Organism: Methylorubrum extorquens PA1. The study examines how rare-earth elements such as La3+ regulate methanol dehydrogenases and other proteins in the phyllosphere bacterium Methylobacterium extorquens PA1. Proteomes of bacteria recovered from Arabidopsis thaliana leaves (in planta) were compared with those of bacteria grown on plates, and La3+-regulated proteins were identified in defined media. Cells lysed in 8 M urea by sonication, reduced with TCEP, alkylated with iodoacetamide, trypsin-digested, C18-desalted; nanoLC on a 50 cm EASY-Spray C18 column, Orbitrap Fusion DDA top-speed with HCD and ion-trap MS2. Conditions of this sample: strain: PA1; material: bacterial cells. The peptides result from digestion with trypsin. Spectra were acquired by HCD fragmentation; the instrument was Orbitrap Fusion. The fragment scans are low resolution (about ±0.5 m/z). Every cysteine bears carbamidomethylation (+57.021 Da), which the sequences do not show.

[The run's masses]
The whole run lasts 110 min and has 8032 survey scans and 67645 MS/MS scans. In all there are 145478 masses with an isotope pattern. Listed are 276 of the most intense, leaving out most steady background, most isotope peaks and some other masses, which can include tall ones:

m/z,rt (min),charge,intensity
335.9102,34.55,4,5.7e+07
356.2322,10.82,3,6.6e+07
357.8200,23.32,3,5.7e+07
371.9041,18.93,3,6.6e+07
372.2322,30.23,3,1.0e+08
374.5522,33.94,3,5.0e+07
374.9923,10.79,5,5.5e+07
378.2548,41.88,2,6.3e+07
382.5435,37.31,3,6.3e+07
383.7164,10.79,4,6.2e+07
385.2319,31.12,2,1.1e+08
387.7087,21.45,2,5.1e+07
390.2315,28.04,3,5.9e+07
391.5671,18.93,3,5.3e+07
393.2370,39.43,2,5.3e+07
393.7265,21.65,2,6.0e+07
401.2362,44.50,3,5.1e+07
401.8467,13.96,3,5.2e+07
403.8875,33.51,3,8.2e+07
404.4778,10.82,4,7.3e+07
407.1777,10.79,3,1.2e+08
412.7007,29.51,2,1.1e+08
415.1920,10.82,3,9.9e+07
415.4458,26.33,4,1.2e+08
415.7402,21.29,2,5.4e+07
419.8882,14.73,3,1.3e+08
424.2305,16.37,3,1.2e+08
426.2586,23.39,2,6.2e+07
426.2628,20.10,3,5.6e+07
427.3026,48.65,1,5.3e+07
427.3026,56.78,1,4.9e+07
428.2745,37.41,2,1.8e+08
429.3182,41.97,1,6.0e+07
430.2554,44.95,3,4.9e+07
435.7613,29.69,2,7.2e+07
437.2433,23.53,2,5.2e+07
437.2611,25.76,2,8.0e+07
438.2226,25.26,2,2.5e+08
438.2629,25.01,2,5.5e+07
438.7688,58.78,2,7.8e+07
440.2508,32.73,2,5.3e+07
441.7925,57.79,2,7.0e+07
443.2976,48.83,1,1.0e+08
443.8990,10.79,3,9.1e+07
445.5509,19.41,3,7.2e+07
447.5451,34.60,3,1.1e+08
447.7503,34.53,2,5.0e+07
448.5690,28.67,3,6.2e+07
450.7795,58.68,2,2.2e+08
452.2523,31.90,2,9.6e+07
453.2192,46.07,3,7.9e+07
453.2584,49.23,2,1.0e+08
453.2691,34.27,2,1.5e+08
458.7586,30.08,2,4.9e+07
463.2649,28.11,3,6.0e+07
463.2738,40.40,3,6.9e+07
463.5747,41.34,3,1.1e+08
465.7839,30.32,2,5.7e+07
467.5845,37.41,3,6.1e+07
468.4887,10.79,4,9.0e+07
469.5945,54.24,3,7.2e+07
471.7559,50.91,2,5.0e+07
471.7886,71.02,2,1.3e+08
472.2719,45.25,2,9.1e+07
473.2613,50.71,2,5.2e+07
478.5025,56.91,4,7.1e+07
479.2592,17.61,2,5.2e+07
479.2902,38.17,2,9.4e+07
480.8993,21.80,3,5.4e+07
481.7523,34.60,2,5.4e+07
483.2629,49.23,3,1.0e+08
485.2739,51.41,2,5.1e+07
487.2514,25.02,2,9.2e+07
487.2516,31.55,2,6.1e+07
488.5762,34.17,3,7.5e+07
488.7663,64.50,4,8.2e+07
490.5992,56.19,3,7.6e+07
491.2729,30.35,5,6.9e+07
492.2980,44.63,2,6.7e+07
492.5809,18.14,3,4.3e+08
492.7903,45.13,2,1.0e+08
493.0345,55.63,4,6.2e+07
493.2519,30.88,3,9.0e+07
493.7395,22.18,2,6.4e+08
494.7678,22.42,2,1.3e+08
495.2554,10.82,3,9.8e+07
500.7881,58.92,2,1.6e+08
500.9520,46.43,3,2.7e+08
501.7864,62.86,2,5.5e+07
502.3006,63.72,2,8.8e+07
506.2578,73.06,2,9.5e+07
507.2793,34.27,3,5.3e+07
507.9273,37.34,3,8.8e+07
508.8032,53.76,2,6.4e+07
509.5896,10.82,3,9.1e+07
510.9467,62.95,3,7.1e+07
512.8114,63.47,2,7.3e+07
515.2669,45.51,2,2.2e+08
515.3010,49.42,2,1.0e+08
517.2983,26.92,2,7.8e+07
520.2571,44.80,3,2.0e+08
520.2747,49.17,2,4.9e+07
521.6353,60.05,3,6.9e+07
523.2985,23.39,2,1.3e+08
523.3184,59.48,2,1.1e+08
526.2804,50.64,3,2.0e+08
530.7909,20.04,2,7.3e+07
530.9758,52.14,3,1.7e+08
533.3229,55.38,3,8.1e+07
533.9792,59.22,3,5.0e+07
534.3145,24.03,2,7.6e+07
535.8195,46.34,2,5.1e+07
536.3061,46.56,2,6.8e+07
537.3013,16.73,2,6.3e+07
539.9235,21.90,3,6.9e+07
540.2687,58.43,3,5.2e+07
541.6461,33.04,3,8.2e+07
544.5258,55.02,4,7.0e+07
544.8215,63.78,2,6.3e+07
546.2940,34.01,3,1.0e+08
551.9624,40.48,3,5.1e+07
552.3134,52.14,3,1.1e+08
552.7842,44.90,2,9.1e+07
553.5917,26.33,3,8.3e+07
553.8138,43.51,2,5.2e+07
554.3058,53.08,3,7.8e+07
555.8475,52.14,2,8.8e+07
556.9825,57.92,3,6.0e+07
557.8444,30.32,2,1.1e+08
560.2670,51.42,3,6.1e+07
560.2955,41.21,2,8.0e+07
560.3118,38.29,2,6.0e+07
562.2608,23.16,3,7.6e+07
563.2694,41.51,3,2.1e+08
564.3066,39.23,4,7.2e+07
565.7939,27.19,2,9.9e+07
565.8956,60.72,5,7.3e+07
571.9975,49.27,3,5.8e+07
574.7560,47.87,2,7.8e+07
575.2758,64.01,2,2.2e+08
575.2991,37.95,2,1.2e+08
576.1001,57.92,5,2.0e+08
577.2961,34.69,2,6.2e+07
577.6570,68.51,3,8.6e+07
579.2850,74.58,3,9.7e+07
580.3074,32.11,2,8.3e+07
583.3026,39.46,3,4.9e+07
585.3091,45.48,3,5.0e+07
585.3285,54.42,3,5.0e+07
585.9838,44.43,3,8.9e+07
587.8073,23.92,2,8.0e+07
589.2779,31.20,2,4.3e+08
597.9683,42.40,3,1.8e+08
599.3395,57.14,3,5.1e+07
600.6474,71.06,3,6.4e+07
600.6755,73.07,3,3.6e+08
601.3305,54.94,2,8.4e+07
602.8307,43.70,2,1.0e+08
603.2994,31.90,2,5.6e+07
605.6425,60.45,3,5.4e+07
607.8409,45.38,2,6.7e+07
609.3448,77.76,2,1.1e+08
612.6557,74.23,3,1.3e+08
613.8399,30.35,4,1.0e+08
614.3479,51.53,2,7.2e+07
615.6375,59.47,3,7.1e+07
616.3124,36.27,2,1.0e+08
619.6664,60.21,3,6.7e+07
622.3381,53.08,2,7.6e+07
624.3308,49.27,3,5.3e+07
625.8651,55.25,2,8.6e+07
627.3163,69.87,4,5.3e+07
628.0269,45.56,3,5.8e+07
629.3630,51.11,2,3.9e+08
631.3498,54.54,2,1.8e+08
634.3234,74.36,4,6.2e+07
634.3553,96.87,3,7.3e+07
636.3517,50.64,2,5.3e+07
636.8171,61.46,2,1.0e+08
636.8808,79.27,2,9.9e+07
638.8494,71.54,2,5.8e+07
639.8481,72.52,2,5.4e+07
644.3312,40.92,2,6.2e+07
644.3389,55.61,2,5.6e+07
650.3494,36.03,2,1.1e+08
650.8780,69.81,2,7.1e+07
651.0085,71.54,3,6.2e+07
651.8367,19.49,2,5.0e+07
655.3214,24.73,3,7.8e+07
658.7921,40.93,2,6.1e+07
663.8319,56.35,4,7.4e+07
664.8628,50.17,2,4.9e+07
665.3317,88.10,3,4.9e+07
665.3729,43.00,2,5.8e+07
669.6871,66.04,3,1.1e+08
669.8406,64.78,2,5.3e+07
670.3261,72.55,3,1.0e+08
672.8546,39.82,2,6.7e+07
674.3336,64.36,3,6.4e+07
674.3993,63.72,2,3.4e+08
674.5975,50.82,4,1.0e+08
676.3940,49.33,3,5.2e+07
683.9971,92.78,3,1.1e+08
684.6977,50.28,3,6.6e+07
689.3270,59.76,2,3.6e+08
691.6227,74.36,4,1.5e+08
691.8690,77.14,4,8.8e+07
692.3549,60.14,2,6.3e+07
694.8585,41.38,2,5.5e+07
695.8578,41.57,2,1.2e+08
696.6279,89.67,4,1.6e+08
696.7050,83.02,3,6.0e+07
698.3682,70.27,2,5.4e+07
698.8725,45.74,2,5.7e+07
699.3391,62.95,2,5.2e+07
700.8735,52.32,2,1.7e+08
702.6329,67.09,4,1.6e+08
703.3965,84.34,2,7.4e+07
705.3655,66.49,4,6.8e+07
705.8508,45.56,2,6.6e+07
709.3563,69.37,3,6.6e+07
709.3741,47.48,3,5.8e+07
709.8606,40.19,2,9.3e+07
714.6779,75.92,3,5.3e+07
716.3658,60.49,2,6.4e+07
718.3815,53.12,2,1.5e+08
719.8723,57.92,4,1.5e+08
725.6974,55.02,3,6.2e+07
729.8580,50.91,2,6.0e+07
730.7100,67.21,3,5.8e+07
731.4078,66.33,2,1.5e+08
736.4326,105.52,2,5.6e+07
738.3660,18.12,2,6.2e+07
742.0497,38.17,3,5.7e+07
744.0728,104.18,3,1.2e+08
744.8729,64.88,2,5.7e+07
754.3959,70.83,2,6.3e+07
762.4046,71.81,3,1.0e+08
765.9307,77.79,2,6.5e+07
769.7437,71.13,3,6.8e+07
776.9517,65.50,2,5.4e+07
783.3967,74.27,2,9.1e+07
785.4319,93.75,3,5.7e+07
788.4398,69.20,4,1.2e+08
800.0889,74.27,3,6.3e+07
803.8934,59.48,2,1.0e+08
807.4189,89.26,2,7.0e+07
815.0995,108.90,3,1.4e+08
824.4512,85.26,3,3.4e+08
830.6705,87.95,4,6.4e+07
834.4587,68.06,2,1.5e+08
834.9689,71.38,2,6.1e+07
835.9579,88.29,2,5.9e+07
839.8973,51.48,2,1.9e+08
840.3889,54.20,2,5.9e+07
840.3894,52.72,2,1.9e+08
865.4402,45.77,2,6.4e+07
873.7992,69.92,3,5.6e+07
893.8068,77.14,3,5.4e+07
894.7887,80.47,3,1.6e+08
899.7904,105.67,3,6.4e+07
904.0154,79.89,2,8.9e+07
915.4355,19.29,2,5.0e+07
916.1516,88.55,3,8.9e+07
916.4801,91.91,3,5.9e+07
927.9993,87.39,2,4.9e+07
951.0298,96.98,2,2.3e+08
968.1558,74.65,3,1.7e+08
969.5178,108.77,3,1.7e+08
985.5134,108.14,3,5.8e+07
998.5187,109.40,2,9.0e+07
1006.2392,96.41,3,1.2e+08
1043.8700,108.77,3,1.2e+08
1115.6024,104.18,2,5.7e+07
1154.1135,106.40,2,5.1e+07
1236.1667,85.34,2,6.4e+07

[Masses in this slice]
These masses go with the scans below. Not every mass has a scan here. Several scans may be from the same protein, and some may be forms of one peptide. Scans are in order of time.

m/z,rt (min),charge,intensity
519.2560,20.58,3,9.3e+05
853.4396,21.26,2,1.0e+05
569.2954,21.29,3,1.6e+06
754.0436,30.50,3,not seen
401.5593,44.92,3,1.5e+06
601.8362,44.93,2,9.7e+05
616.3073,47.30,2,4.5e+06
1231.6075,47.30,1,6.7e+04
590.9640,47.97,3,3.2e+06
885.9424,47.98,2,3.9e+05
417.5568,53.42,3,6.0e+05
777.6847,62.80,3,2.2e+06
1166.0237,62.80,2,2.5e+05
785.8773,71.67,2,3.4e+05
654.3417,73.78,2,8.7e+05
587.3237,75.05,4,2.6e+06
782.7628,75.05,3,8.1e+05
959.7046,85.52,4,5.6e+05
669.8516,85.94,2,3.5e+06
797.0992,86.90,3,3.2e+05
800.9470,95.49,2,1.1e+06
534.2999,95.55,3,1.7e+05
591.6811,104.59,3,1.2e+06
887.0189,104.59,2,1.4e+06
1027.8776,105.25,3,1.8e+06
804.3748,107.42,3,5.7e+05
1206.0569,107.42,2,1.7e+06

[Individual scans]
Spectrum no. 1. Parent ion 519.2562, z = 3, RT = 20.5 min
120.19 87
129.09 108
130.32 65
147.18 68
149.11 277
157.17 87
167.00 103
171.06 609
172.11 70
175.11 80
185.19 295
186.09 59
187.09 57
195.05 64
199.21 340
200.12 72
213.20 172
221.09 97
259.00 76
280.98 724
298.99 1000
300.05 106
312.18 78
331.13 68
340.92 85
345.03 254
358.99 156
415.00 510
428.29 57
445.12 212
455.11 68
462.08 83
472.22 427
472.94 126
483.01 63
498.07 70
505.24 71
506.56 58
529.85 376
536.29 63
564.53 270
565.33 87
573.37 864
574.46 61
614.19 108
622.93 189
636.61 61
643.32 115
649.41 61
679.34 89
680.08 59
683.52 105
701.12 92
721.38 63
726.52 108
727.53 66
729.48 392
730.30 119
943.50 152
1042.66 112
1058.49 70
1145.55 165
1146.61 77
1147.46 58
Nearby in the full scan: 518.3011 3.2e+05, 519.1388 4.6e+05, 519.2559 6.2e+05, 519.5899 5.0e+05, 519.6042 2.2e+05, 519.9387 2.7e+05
Annotation:
* 147.18 = y1
* 445.12 = y4
* 726.52 = y7
* 943.50 = y9
* 472.22 = y9++
* 1058.49 = y10
* 529.85 = y10++
* 1145.55 = y11
* 573.37 = y11++
* 622.93 = y12++
* 679.34 = y13++
* 199.21 = b2
* 312.18 = b3
* 129.09 = y1-H2O
* 331.13 = y3-NH3
* 428.29 = y4-NH3
* 171.06 = a2
* 564.53 = y11-H2O++ or y5-H2O
* 727.53 = y7 iso1
* 1146.61 = y11 iso1
Putative IDs: {"VVIVSN[Deamidated]GCGSHPNSK": "99%"}
From: PIG-L family deacetylase (KEC54_06950, A0AAX3WK83, Methylorubrum extorquens)

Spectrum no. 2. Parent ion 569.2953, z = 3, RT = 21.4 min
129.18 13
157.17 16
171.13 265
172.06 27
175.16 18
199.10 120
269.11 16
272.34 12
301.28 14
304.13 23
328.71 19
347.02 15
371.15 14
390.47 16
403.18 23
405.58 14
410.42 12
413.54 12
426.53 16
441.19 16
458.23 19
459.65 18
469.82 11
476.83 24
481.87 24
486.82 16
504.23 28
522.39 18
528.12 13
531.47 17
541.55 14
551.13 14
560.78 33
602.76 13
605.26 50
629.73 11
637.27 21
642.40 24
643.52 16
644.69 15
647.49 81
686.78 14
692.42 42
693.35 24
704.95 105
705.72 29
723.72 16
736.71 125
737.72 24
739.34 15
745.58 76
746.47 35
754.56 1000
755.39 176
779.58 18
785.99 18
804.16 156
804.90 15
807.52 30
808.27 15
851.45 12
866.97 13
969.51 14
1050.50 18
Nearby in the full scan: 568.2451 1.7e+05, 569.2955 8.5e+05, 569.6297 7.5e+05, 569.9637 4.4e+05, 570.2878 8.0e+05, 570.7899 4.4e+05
Annotation:
* 304.13 = y2
* 403.18 = y3
* 504.23 = y4
* 605.26 = y5
* 692.42 = y6
* 647.49 = y12++
* 704.95 = y13++
* 754.56 = y14++
* 804.16 = y15++
* 199.10 = b2
* 171.13 = a2
* 693.35 = y6 iso1
Putative IDs: {"VVVDRSPSSSSTTVER": "99%"}
From: Secreted protein (KEC54_17130, A0AAX3WBC0, Methylorubrum extorquens)

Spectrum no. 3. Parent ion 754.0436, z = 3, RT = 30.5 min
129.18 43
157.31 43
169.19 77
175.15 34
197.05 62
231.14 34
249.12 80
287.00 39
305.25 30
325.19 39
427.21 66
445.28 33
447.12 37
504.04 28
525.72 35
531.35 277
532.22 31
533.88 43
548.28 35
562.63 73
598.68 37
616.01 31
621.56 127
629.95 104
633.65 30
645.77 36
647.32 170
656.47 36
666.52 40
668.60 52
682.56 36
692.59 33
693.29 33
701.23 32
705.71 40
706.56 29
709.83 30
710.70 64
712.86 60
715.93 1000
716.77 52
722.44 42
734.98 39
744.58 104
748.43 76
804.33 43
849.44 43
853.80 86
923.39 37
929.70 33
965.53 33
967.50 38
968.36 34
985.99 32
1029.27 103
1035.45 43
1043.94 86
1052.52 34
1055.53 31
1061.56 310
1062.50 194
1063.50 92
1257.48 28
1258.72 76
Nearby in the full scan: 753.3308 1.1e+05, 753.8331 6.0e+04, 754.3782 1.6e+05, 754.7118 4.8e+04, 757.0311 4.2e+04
Annotation:
* 175.15 = y1
* 525.72 = y10++
* 647.32 = y12++
* 853.80 = y16++
* 621.56 = y17+++
* 715.93 = y20+++
* 967.50 = b9
* 1043.94 = b20++
Putative IDs: {"DAPDRVVVDRSPSSSSTTVER": "99%"}
From: Secreted protein (KEC54_17130, A0AAX3WBC0, Methylorubrum extorquens)

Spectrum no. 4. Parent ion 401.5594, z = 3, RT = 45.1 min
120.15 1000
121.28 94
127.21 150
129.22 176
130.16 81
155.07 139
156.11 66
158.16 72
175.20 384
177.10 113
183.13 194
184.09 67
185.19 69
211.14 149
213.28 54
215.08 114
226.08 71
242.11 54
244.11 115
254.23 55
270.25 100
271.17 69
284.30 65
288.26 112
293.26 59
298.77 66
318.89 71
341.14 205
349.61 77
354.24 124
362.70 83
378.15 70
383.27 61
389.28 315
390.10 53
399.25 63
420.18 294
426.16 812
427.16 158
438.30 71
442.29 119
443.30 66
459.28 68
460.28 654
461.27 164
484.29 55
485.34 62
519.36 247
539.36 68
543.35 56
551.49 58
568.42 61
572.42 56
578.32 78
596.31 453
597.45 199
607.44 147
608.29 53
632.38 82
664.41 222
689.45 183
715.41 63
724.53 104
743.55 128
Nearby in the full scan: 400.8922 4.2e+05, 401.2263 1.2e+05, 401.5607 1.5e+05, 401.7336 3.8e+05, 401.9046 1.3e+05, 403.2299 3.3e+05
Annotation:
* 175.20 = y1
* 288.26 = y2
* 389.28 = y3
* 460.28 = y4
* 607.44 = y5
* 664.41 = y6
* 254.23 = b2
* 426.16 = b4
* 539.36 = b5
* 596.31 = b6
* 298.77 = b6++
* 743.55 = b7
* 158.16 = y1-NH3
* 442.29 = y4-H2O
* 293.26 = b3-H2O
* 578.32 = b6-H2O
* 129.22 = a1
* 270.25 = b5++ or y2-H2O
* 120.15 = immonium F
* 390.10 = y3 iso1
* 427.16 = b4 iso1
* 461.27 = y4 iso1
* 597.45 = b6 iso1
* 608.29 = y5 iso1
Putative IDs: {"RPGDIGFATLR": "99%"}
From: 4-hydroxy-tetrahydrodipicolinate reductase (dapB, A0A1S1P516, Methylorubrum extorquens)

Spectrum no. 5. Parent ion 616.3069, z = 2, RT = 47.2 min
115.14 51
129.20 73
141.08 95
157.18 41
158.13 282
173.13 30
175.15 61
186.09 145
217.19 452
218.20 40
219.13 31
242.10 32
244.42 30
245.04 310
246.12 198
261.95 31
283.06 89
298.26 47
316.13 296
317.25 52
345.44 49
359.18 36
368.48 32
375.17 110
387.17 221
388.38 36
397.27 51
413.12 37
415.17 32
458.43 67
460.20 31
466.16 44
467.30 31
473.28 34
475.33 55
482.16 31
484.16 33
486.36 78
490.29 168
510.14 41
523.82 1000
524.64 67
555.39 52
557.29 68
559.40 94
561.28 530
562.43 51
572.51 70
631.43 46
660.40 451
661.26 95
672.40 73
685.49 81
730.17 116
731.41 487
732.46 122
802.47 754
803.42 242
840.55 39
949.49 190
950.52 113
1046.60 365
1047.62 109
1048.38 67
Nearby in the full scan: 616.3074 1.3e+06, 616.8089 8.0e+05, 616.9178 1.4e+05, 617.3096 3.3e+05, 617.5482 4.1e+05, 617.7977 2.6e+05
Annotation:
* 175.15 = y1
* 375.17 = y3
* 490.29 = y4
* 561.28 = y5
* 660.40 = y6
* 731.41 = y7
* 802.47 = y8
* 949.49 = y9
* 475.33 = y9++
* 1046.60 = y10
* 523.82 = y10++
* 559.40 = y11++
* 186.09 = b2
* 283.06 = b3
* 157.18 = y1-H2O
* 413.12 = b4-NH3
* 484.16 = b5-NH3
* 158.13 = a2 or y1-NH3
* 562.43 = y5 iso1
* 661.26 = y6 iso1
* 732.46 = y7 iso1
* 803.42 = y8 iso1
* 950.52 = y9 iso1
* 1047.62 = y10 iso1
Putative IDs: {"NAPFAAVADEAR": "99%"}
From: GMP synthase [glutamine-hydrolyzing] (guaA, A0A1S1P2W7, Methylorubrum extorquens)

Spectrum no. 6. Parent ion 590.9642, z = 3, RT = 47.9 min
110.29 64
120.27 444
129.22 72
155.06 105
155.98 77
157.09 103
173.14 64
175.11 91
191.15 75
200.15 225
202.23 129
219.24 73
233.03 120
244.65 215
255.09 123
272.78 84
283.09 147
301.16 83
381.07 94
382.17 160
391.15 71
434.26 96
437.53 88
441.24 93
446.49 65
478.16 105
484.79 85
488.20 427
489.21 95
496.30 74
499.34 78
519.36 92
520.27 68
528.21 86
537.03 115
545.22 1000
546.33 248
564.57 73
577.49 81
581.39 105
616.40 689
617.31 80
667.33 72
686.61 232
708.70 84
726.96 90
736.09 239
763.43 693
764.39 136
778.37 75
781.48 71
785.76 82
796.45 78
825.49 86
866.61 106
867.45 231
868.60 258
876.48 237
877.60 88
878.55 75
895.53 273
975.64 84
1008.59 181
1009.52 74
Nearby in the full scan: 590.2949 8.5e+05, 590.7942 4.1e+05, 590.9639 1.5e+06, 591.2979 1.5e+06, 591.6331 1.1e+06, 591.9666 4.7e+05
Annotation:
* 175.11 = y1
* 391.15 = y3
* 244.65 = y4++
* 545.22 = y5
* 616.40 = y6
* 763.43 = y7
* 876.48 = y8
* 975.64 = y9
* 686.61 = y13++
* 736.09 = y14++
* 785.76 = y15++
* 202.23 = b3
* 301.16 = b4
* 796.45 = b9
* 895.53 = b10
* 1008.59 = b11
* 726.96 = y14-H2O++
* 778.37 = b9-H2O
* 382.17 = b5-H2O or y7++
* 488.20 = y4 or y9++
* 120.27 = immonium F
* 546.33 = y5 iso1
* 617.31 = y6 iso1
* 764.39 = y7 iso1
* 877.60 = y8 iso1
* 1009.52 = b11 iso1
Putative IDs: {"GGSVVGDHSVIFAGPSER": "99%"}
From: 4-hydroxy-tetrahydrodipicolinate reductase (dapB, A0A1S1P516, Methylorubrum extorquens)

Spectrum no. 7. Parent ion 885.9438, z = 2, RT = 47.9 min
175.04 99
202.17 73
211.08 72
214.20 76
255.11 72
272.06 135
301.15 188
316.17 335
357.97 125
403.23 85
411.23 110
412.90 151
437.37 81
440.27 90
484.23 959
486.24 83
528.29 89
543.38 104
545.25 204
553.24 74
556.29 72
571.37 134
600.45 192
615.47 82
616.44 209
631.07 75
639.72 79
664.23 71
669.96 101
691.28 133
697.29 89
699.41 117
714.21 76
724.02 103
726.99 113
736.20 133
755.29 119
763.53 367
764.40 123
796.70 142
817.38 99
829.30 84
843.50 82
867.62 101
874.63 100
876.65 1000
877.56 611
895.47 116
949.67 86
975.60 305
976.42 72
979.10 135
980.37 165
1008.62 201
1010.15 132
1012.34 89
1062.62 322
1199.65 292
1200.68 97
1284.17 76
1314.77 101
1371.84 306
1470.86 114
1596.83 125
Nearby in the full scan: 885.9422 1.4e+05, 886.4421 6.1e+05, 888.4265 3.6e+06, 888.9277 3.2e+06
Same neutral mass as scan 6, in a different charge state and at about the same time. The peaks in common include scan 6's b11, y1, y5, y6, y7, y8, y9 and y14++.
Annotation:
* 175.04 = y1
* 545.25 = y5
* 616.44 = y6
* 763.53 = y7
* 876.65 = y8
* 975.60 = y9
* 1062.62 = y10
* 1199.65 = y11
* 600.45 = y11++
* 1314.77 = y12
* 1371.84 = y13
* 1470.86 = y14
* 736.20 = y14++
* 829.30 = y16++
* 202.17 = b3
* 301.15 = b4
* 895.47 = b10
* 1008.62 = b11
* 1596.83 = b17
* 528.29 = y5-NH3
* 691.28 = b8-H2O or b15++
* 764.40 = y7 iso1
* 976.42 = y9 iso1
* 1200.68 = y11 iso1
Putative IDs: {"GGSVVGDHSVIFAGPSER": "99%"}
From: 4-hydroxy-tetrahydrodipicolinate reductase (dapB, A0A1S1P516, Methylorubrum extorquens)

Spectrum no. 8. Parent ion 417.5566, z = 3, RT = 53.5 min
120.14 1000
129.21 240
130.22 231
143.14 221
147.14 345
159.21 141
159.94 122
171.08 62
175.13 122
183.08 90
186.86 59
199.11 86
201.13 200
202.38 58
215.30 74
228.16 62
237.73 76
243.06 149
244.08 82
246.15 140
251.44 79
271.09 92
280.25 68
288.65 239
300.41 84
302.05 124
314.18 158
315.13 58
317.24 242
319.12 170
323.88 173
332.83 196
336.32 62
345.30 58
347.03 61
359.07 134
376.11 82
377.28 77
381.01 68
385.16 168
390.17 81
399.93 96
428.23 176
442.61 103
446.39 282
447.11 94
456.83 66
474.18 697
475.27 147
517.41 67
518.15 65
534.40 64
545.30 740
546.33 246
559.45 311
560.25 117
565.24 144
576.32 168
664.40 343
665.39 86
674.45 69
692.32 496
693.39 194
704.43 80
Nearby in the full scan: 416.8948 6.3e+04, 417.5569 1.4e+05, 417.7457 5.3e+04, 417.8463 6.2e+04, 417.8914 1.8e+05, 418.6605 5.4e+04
Annotation:
* 147.14 = y1
* 246.15 = y2
* 317.24 = y3
* 159.21 = y3++
* 559.45 = y5
* 280.25 = y5++
* 447.11 = y8++
* 474.18 = b4
* 237.73 = b4++
* 545.30 = b5
* 692.32 = b6
* 228.16 = y2-H2O
* 428.23 = y4-H2O
* 120.14 = immonium F
* 475.27 = b4 iso1
* 546.33 = b5 iso1
* 693.39 = b6 iso1
Putative IDs: {"MRADAFLEAVK": "99%"}
From: PIG-L family deacetylase (KEC54_06950, A0AAX3WK83, Methylorubrum extorquens)

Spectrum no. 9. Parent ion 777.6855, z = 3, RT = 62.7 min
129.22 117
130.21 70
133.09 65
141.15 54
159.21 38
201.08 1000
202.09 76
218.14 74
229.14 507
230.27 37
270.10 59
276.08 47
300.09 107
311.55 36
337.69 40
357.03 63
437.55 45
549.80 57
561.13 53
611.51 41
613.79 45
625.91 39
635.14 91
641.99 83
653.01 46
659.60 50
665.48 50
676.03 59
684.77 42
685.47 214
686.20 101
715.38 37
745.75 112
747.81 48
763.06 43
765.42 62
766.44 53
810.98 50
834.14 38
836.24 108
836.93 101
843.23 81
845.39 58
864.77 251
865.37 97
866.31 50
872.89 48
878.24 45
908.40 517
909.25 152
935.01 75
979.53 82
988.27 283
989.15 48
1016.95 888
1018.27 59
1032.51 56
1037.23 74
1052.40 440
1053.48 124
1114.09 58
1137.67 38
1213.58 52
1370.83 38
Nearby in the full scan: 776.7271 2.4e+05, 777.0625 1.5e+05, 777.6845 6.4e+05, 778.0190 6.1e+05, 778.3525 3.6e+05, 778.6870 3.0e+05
Annotation:
* 218.14 = y2
* 979.53 = y8
* 1137.67 = y10
* 635.14 = y11++
* 685.47 = y12++
* 864.77 = y15++
* 908.40 = y16++
* 988.27 = y17++
* 1052.40 = y19++
* 229.14 = b2
* 300.09 = b3
* 357.03 = b4
* 129.22 = y1-H2O
* 201.08 = a2
* 836.24 = y14++ or b15++
* 159.21 = immonium W
Putative IDs: {"DIAGCSGDWTMGTYREEAIAK": "99%"}
From: GMP synthase [glutamine-hydrolyzing] (guaA, A0A1S1P2W7, Methylorubrum extorquens)

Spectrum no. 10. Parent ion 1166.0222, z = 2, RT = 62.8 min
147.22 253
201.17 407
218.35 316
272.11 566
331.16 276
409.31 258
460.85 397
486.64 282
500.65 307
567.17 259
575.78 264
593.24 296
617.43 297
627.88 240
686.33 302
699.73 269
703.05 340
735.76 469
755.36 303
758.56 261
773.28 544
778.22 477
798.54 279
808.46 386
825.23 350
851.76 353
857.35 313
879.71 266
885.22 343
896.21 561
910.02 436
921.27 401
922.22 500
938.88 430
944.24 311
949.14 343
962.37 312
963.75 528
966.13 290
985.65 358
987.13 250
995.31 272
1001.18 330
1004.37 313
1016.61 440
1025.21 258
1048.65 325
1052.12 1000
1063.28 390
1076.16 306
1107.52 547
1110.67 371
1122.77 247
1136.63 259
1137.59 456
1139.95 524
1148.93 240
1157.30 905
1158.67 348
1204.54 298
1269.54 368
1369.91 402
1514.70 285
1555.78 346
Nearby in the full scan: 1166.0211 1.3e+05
The same neutral mass as scan 9, at another charge and at about the same time. Shared peaks include scan 9's y2, y10 and y19++.
Annotation:
* 147.22 = y1
* 218.35 = y2
* 331.16 = y3
* 1137.59 = y10
* 1369.91 = y12
* 1555.78 = y13
* 1016.61 = y18++
* 1052.12 = y19++
* 962.37 = b9
* 1063.28 = b10
* 798.54 = y7-H2O
* 201.17 = a2
* 272.11 = a3
* 1157.30 = precursor-H2O++
Putative IDs: {"DIAGCSGDWTMGTYREEAIAK": "90%"}
From: GMP synthase [glutamine-hydrolyzing] (guaA, A0A1S1P2W7, Methylorubrum extorquens)

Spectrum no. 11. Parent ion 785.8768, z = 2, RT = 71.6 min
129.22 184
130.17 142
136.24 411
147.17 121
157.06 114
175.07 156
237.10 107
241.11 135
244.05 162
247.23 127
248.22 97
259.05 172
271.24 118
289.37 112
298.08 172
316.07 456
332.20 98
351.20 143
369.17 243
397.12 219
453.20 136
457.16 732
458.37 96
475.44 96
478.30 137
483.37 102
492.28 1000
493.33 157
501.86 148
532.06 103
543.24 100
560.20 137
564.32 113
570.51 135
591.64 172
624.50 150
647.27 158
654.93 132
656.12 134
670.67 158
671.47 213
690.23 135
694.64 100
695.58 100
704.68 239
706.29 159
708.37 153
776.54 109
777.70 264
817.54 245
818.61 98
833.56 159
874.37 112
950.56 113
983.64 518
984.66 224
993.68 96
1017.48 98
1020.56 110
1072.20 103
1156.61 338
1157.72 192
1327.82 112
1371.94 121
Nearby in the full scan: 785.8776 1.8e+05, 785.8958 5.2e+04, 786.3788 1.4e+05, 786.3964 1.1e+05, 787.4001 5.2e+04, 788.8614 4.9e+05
Annotation:
* 147.17 = y1
* 492.28 = y4
* 704.68 = y6
* 833.56 = y7
* 993.68 = y8
* 1156.61 = y9
* 259.05 = b2
* 316.07 = b3
* 129.22 = y1-H2O
* 241.11 = b2-H2O
* 298.08 = b3-H2O
* 397.12 = b4-H2O
* 560.20 = b5-H2O
* 136.24 = immonium Y
* 493.33 = y4 iso1
* 1157.72 = y9 iso1
Putative IDs: {"EEGVYCEIVPFTK": "99%"}
From: GMP synthase [glutamine-hydrolyzing] (guaA, A0A1S1P2W7, Methylorubrum extorquens)

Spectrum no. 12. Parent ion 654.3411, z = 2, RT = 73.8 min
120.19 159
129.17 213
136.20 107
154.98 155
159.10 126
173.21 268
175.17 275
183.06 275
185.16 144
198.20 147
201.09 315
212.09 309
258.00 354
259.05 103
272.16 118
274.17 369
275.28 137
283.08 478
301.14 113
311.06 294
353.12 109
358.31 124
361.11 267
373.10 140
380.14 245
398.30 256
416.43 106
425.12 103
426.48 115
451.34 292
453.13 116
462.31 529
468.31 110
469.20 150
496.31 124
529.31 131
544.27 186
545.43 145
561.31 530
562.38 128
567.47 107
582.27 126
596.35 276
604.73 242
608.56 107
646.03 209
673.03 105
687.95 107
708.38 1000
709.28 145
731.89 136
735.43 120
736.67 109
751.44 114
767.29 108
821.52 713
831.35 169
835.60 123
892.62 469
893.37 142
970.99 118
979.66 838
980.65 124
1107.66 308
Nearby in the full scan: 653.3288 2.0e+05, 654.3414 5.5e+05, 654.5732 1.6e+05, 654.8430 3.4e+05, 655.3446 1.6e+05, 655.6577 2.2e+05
Annotation:
* 175.17 = y1
* 361.11 = y2
* 462.31 = y3
* 561.31 = y4
* 708.38 = y5
* 821.52 = y6
* 892.62 = y7
* 979.66 = y8
* 1107.66 = y10
* 201.09 = b2
* 258.00 = b3
* 416.43 = b5
* 544.27 = y4-NH3
* 183.06 = b2-H2O
* 311.06 = b4-H2O
* 398.30 = b5-H2O
* 469.20 = b6-H2O
* 582.27 = b7-H2O
* 173.21 = a2
* 301.14 = a4
* 120.19 = immonium F
* 159.10 = immonium W
* 562.38 = y4 iso1
* 709.28 = y5 iso1
* 980.65 = y8 iso1
Putative IDs: {"EAGASALFVTWR": "99%"}
From: PIG-L family deacetylase (KEC54_06950, A0AAX3WK83, Methylorubrum extorquens)

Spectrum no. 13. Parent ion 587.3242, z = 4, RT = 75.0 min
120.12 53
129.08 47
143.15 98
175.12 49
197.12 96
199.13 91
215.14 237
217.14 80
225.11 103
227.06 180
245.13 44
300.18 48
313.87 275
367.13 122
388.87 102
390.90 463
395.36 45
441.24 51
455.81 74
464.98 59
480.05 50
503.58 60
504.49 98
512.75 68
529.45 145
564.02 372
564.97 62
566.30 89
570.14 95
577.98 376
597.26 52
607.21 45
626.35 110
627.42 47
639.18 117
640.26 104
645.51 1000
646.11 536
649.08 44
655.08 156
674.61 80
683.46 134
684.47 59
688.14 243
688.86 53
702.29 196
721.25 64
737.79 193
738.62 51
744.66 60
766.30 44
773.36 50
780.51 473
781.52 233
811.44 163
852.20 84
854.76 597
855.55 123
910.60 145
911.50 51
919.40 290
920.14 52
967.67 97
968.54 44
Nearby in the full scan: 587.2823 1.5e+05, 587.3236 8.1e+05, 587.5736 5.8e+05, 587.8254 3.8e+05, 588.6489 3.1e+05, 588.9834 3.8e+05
Annotation:
* 175.12 = y1
* 529.45 = y5
* 626.35 = y6
* 313.87 = y6++
* 683.46 = y7
* 780.51 = y8
* 390.90 = y8++
* 688.14 = y13++
* 737.79 = y14++
* 811.44 = y15++
* 854.76 = y16++
* 570.14 = y16+++
* 919.40 = y17++
* 967.67 = y18++
* 645.51 = y18+++
* 300.18 = b3
* 639.18 = b6
* 225.11 = b2-H2O
* 395.36 = b4-H2O
* 852.20 = b16-H2O++
* 215.14 = a2
* 120.12 = immonium F
* 627.42 = y6 iso1
* 684.47 = y7 iso1
* 781.52 = y8 iso1
Putative IDs: {"ELGLPESFVGRHPFPGPGLAIR": "99%"}
From: GMP synthase [glutamine-hydrolyzing] (guaA, A0A1S1P2W7, Methylorubrum extorquens)

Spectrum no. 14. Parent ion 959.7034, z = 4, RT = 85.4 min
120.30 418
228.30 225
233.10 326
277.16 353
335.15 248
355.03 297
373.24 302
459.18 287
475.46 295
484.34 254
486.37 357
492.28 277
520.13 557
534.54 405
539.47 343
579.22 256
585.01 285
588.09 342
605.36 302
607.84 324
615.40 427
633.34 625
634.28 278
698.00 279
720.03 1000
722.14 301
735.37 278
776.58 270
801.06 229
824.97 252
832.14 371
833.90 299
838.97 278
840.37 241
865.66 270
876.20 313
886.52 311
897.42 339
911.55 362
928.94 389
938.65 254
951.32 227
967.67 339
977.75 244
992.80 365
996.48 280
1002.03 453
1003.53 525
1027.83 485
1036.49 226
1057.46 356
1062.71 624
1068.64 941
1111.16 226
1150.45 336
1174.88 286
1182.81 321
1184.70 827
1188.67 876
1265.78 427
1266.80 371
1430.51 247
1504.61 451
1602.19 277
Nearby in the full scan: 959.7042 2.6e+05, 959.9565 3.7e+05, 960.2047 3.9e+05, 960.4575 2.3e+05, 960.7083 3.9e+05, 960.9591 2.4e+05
Annotation:
* 579.22 = y5
* 967.67 = y9
* 484.34 = y9++
* 720.03 = y14++
* 776.58 = y15++
* 840.37 = y16++
* 876.20 = y17++
* 911.55 = y18++
* 1027.83 = y20++
* 1265.78 = y24++
* 897.42 = y25+++
* 1430.51 = y27++
* 1504.61 = y28++
* 1003.53 = y28+++
* 1036.49 = y29+++
* 1602.19 = y30++
* 1068.64 = y30+++
* 633.34 = b6
* 735.37 = b13++
* 459.18 = b4-H2O
* 233.10 = a2
* 120.30 = immonium F
* 634.28 = b6 iso1
Putative IDs: {"IFESGVPVFGICYGQQTMAAQLGGEVEGGHHAEFGR": "90%"}
From: GMP synthase [glutamine-hydrolyzing] (guaA, A0A1S1P2W7, Methylorubrum extorquens)

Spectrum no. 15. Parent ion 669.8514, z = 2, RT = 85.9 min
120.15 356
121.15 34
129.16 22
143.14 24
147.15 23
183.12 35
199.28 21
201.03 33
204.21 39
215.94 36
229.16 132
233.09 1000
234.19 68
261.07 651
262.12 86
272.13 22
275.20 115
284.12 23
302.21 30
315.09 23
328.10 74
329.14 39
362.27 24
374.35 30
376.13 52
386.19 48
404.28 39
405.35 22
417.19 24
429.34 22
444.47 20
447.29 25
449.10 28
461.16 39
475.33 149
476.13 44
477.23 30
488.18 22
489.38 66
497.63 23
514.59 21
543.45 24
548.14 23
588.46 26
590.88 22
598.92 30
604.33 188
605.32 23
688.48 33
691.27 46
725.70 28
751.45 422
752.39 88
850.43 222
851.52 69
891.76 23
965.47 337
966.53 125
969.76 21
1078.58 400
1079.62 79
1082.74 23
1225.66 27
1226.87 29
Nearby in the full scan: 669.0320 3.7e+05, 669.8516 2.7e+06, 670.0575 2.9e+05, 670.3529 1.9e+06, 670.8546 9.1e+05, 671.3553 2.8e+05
Annotation:
* 147.15 = y1
* 204.21 = y2
* 275.20 = y3
* 404.28 = y4
* 475.33 = y5
* 604.33 = y6
* 751.45 = y7
* 850.43 = y8
* 965.47 = y9
* 1078.58 = y10
* 1225.66 = y11
* 261.07 = b2
* 374.35 = b3
* 489.38 = b4
* 588.46 = b5
* 129.16 = y1-H2O
* 386.19 = y4-H2O
* 233.09 = a2
* 120.15 = immonium F
* 605.32 = y6 iso1
* 752.39 = y7 iso1
* 851.52 = y8 iso1
* 966.53 = y9 iso1
* 1079.62 = y10 iso1
Putative IDs: {"LFIDVFEAEAGK": "99%"}
From: GMP synthase [glutamine-hydrolyzing] (guaA, A0A1S1P2W7, Methylorubrum extorquens)

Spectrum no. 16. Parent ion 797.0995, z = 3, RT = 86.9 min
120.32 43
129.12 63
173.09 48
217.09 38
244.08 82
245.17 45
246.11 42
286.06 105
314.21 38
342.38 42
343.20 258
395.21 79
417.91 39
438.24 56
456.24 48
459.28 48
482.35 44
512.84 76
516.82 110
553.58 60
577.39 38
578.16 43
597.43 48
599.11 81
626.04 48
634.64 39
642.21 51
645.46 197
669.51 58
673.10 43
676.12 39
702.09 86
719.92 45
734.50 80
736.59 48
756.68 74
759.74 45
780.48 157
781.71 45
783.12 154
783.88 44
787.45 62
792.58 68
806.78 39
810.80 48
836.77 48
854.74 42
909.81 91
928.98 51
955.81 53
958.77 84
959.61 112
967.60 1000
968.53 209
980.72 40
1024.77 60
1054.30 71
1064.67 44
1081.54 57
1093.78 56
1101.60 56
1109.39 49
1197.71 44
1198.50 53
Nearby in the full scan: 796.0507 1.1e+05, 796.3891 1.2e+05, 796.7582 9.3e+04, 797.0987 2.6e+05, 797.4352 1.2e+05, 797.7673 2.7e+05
Relative to scan 13, the neutral mass is about 43.01 Da heavier. Shared peaks include scan 13's y8, y16++, y18++ and y18+++. Moved by the same mass: scan 13's b3 to 343.20.
Annotation:
* 780.48 = y8
* 854.74 = y16++
* 967.60 = y18++
* 645.46 = y18+++
* 1109.39 = y21++
* 173.09 = b1
* 286.06 = b2
* 343.20 = b3
* 456.24 = b4
* 959.61 = b18++
* 958.77 = y18-H2O++
* 438.24 = b4-H2O
Putative IDs: {"[Carbamyl]-ELGLPESFVGRHPFPGPGLAIR": "85%"}
From: GMP synthase [glutamine-hydrolyzing] (guaA, A0A1S1P2W7, Methylorubrum extorquens)

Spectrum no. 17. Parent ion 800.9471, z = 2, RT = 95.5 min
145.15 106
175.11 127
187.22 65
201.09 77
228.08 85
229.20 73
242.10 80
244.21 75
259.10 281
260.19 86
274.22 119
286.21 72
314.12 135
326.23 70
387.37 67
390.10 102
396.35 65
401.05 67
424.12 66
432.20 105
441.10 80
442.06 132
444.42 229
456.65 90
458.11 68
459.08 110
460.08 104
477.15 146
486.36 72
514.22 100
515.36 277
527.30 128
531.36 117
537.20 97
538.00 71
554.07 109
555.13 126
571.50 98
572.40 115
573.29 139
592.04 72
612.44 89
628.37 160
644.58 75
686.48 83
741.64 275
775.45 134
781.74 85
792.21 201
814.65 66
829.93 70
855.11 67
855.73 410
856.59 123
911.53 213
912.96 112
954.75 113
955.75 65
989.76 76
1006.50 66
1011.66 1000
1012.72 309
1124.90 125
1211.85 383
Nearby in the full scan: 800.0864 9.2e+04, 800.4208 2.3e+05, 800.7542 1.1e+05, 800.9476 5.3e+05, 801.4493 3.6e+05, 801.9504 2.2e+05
Annotation:
* 175.11 = y1
* 274.22 = y2
* 387.37 = y3
* 444.42 = y4
* 515.36 = y5
* 628.37 = y6
* 741.64 = y7
* 855.73 = y8
* 954.75 = y9
* 1011.66 = y10
* 1124.90 = y11
* 1211.85 = y12
* 145.15 = b2
* 259.10 = b3
* 390.10 = b4
* 477.15 = b5
* 242.10 = b3-NH3
* 459.08 = b5-H2O
* 572.40 = b6-H2O
* 573.29 = b6-NH3
* 792.21 = precursor-H2O++
* 856.59 = y8 iso1
* 955.75 = y9 iso1
* 1012.72 = y10 iso1
Putative IDs: {"SGNMSLGVNLLAGLVR": "99%"}
From: 4-hydroxy-tetrahydrodipicolinate reductase (dapB, A0A1S1P516, Methylorubrum extorquens)

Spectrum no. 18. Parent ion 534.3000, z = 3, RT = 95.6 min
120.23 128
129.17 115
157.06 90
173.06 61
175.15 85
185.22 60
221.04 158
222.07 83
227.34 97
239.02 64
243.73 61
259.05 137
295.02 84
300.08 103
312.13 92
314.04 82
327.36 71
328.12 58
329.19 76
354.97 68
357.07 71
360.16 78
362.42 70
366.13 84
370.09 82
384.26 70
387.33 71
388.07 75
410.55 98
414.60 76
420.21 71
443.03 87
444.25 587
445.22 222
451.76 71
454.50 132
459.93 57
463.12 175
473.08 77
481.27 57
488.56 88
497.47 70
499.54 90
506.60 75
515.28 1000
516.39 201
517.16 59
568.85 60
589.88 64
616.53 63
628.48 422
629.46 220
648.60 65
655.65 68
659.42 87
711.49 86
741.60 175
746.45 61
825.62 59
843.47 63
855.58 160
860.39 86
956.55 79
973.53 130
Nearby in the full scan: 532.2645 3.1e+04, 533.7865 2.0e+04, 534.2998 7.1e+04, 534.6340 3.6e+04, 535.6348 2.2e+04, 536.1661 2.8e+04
Same neutral mass as scan 17, in a different charge state and at about the same time. Recurring here: scan 17's b3, y1, y3, y4, y5, y6, y7 and y8.
Annotation:
* 175.15 = y1
* 387.33 = y3
* 444.25 = y4
* 515.28 = y5
* 628.48 = y6
* 741.60 = y7
* 855.58 = y8
* 506.60 = y10++
* 259.05 = b3
* 746.45 = b8
* 860.39 = b9
* 973.53 = b10
* 157.06 = y1-H2O
* 445.22 = y4 iso1
* 516.39 = y5 iso1
* 629.46 = y6 iso1
Putative IDs: {"SGNMSLGVNLLAGLVR": "99%"}
From: 4-hydroxy-tetrahydrodipicolinate reductase (dapB, A0A1S1P516, Methylorubrum extorquens)

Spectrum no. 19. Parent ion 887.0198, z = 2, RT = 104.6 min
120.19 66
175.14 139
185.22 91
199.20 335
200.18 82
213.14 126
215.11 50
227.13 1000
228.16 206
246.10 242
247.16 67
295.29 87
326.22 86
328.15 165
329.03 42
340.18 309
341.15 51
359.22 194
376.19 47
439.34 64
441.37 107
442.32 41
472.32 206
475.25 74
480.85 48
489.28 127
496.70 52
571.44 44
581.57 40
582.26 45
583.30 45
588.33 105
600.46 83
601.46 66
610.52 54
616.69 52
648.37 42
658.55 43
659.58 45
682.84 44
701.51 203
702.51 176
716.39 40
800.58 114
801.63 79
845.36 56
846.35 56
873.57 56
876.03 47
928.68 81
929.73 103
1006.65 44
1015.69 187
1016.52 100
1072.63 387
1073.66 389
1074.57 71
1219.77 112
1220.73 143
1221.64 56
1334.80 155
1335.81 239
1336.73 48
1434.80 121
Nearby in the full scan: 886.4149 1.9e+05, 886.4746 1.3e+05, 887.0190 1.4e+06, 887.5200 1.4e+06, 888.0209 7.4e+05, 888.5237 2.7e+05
Annotation:
* 175.14 = y1
* 246.10 = y2
* 359.22 = y3
* 472.32 = y4
* 600.46 = y5
* 800.58 = y7
* 928.68 = y8
* 1015.69 = y9
* 1072.63 = y10
* 1219.77 = y11
* 610.52 = y11++
* 1334.80 = y12
* 227.13 = b2
* 340.18 = b3
* 439.34 = b4
* 845.36 = b8
* 582.26 = y5-H2O
* 199.20 = a2
* 701.51 = y6 or b6
* 120.19 = immonium F
* 1016.52 = y9 iso1
Putative IDs: {"ILIVDFGSQVTQLIAR": "99%"}
From: GMP synthase [glutamine-hydrolyzing] (guaA, A0A1S1P2W7, Methylorubrum extorquens)

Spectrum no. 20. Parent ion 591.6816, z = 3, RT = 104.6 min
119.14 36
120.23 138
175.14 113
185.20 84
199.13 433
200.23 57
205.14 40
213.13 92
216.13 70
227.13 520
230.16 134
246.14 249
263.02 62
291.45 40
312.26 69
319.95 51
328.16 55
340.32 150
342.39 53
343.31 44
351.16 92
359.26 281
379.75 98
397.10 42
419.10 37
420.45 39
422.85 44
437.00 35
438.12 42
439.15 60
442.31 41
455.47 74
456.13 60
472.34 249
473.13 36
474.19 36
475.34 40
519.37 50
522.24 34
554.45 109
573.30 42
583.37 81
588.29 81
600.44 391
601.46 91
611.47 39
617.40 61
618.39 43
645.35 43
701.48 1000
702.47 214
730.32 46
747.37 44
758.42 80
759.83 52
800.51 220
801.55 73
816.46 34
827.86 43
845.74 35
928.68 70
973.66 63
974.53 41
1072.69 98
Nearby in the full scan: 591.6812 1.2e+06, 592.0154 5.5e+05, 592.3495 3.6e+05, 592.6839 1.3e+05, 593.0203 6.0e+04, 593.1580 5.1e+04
Same neutral mass as scan 19, in a different charge state and at about the same time. The peaks in common include scan 19's b3, y1, y2, y3, y4, y5, y7 and y8.
Annotation:
* 175.14 = y1
* 246.14 = y2
* 359.26 = y3
* 472.34 = y4
* 600.44 = y5
* 800.51 = y7
* 928.68 = y8
* 227.13 = b2
* 340.32 = b3
* 554.45 = b5
* 758.42 = b7
* 379.75 = b7++
* 973.66 = b9
* 583.37 = y5-NH3
* 199.13 = a2
* 312.26 = a3
* 351.16 = y6++ or b6++
* 701.48 = y6 or b6
* 1072.69 = y10 or b10
* 120.23 = immonium F
* 601.46 = y5 iso1
* 801.55 = y7 iso1
* 974.53 = b9 iso1
Putative IDs: {"ILIVDFGSQVTQLIAR": "99%"}
From: GMP synthase [glutamine-hydrolyzing] (guaA, A0A1S1P2W7, Methylorubrum extorquens)

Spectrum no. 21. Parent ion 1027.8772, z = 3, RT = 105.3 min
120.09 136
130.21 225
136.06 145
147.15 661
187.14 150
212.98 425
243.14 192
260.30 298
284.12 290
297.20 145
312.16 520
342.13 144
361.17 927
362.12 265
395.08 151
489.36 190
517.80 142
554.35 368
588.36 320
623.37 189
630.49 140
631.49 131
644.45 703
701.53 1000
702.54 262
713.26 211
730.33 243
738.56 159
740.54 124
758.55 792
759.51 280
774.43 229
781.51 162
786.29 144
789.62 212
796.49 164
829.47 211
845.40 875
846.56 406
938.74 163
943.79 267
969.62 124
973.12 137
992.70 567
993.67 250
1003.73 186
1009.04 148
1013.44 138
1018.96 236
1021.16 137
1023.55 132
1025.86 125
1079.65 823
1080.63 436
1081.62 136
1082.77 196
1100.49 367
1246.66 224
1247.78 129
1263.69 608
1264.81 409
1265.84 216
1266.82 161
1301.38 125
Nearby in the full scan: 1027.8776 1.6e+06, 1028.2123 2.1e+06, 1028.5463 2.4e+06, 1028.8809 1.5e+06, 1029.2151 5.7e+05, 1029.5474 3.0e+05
Annotation:
* 147.15 = y1
* 260.30 = y2
* 361.17 = y3
* 644.45 = y6
* 758.55 = y8
* 845.40 = y9
* 992.70 = y10
* 1079.65 = y11
* 630.49 = b7
* 829.47 = b9
* 1100.49 = b12
* 1263.69 = b13
* 738.56 = b15++
* 130.21 = y1-NH3
* 243.14 = y2-NH3
* 740.54 = y8-H2O
* 969.62 = b11-H2O
* 1246.66 = b13-NH3
* 943.79 = b19-H2O++
* 489.36 = a6
* 701.53 = y7 or b8
* 120.09 = immonium F
* 136.06 = immonium Y
* 362.12 = y3 iso1
* 759.51 = y8 iso1
* 846.56 = y9 iso1
* 993.67 = y10 iso1
* 1080.63 = y11 iso1
* 1247.78 = b13-NH3 iso1
* 1264.81 = b13 iso1
Putative IDs: {"IGGAAFLAQGTLYPDVIESVSFSGGPSVTIK": "90%"}
From: GMP synthase [glutamine-hydrolyzing] (guaA, A0A1S1P2W7, Methylorubrum extorquens)

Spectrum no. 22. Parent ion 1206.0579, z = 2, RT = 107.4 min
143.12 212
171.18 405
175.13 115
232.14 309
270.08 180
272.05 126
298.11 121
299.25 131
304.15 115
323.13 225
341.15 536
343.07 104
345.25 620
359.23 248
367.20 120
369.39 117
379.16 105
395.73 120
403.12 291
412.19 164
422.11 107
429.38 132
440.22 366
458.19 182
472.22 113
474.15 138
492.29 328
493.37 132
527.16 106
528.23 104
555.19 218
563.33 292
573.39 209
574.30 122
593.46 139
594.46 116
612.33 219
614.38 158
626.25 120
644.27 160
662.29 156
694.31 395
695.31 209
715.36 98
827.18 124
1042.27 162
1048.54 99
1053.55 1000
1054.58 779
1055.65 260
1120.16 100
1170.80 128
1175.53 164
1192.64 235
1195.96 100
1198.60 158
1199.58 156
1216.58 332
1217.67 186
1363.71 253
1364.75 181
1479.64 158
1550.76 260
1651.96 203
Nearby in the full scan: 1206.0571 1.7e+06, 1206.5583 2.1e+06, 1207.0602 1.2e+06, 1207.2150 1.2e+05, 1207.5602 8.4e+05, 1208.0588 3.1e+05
Annotation:
* 175.13 = y1
* 232.14 = y2
* 345.25 = y3
* 492.29 = y4
* 563.33 = y5
* 694.31 = y6
* 1053.55 = y9
* 1216.58 = y10
* 1363.71 = y11
* 1170.80 = y21++
* 171.18 = b2
* 272.05 = b3
* 359.23 = b4
* 458.19 = b5
* 573.39 = b6
* 1048.54 = b11
* 1198.60 = y10-H2O
* 341.15 = b4-H2O
* 440.22 = b5-H2O
* 612.33 = b7-H2O
* 143.12 = a2
* 493.37 = y4 iso1
* 695.31 = y6 iso1
* 1054.58 = y9 iso1
* 1217.67 = y10 iso1
* 1364.75 = y11 iso1
Putative IDs: {"AVTSVDGMTADFYPFDMAFLGR": "99%"}
From: GMP synthase [glutamine-hydrolyzing] (guaA, A0A1S1P2W7, Methylorubrum extorquens)

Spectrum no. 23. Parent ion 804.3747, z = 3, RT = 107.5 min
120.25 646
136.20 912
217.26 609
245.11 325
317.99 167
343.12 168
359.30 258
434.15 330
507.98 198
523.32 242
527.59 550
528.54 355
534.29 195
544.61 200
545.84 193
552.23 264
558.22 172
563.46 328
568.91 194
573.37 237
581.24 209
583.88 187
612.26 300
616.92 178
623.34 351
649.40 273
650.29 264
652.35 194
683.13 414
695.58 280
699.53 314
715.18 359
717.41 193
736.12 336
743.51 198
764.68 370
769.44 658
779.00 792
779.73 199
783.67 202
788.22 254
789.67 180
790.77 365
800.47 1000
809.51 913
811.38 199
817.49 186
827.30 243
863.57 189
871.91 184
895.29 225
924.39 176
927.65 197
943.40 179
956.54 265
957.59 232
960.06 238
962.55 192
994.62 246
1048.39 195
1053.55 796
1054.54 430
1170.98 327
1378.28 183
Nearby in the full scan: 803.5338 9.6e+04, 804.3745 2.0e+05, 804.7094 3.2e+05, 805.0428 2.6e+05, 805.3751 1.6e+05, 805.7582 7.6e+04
Same neutral mass as scan 22, at another charge and at about the same time. Recurring here: scan 22's b4, b6, b11, y5, y9 and y21++.
Annotation:
* 563.46 = y5
* 809.51 = y7
* 956.54 = y8
* 1053.55 = y9
* 527.59 = y9++
* 1170.98 = y21++
* 359.30 = b4
* 573.37 = b6
* 1048.39 = b11
* 612.26 = b7-H2O
* 743.51 = b8-H2O
* 120.25 = immonium F
* 136.20 = immonium Y
* 1054.54 = y9 iso1
Putative IDs: {"AVTSVDGMTADFYPFDMAFLGR": "90%"}
From: GMP synthase [glutamine-hydrolyzing] (guaA, A0A1S1P2W7, Methylorubrum extorquens)

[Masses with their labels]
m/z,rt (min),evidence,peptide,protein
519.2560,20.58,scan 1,VVIVSN[Deamidated]GCGSHPNSK,PIG-L family deacetylase (A0AAX3WK83)
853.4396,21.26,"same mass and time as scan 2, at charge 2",VVVDRSPSSSSTTVER,Secreted protein (A0AAX3WBC0)
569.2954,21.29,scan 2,VVVDRSPSSSSTTVER,Secreted protein (A0AAX3WBC0)
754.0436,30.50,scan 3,DAPDRVVVDRSPSSSSTTVER,Secreted protein (A0AAX3WBC0)
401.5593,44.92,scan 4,RPGDIGFATLR,dapB
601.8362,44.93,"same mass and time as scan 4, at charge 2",RPGDIGFATLR,dapB
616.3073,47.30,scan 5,NAPFAAVADEAR,guaA
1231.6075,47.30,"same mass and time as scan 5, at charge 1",NAPFAAVADEAR,guaA
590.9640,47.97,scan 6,GGSVVGDHSVIFAGPSER,dapB
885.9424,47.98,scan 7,GGSVVGDHSVIFAGPSER,dapB
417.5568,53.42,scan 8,MRADAFLEAVK,PIG-L family deacetylase (A0AAX3WK83)
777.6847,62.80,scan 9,DIAGCSGDWTMGTYREEAIAK,guaA
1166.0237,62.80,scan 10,DIAGCSGDWTMGTYREEAIAK,guaA
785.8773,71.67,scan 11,EEGVYCEIVPFTK,guaA
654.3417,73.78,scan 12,EAGASALFVTWR,PIG-L family deacetylase (A0AAX3WK83)
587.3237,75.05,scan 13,ELGLPESFVGRHPFPGPGLAIR,guaA
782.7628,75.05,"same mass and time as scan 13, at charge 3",ELGLPESFVGRHPFPGPGLAIR,guaA
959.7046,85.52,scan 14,IFESGVPVFGICYGQQTMAAQLGGEVEGGHHAEFGR,guaA
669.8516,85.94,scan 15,LFIDVFEAEAGK,guaA
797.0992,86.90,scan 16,[Carbamyl]-ELGLPESFVGRHPFPGPGLAIR,guaA
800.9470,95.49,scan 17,SGNMSLGVNLLAGLVR,dapB
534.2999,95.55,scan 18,SGNMSLGVNLLAGLVR,dapB
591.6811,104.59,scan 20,ILIVDFGSQVTQLIAR,guaA
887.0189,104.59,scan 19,ILIVDFGSQVTQLIAR,guaA
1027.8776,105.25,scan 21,IGGAAFLAQGTLYPDVIESVSFSGGPSVTIK,guaA
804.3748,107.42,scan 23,AVTSVDGMTADFYPFDMAFLGR,guaA
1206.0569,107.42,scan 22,AVTSVDGMTADFYPFDMAFLGR,guaA

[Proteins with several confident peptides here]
- Scans 1, 8 and 12: 3 peptides of PIG-L family deacetylase (KEC54_06950, A0AAX3WK83, Methylorubrum extorquens). These scans cover residues 1-11, 58-72 and 131-142 of its 245 residues.
- Scans 2 and 3: 2 peptides of Secreted protein (KEC54_17130, A0AAX3WBC0, Methylorubrum extorquens). These scans cover residues 30-50 of its 80 residues.
- Scans 4, 6, 7, 17 and 18: 3 peptides of 4-hydroxy-tetrahydrodipicolinate reductase (dapB, A0A1S1P516, Methylorubrum extorquens). These scans cover residues 121-136 and 197-225 of its 267 residues.
- Scans 5, 9, 10, 11, 13, 14, 15, 16, 19, 20, 21, 22 and 23: 9 peptides of GMP synthase [glutamine-hydrolyzing] (guaA, A0A1S1P2W7, Methylorubrum extorquens). These scans cover residues 11-26, 30-42, 76-111, 158-169, 196-216, 310-352, 386-407 and 470-491 of its 521 residues.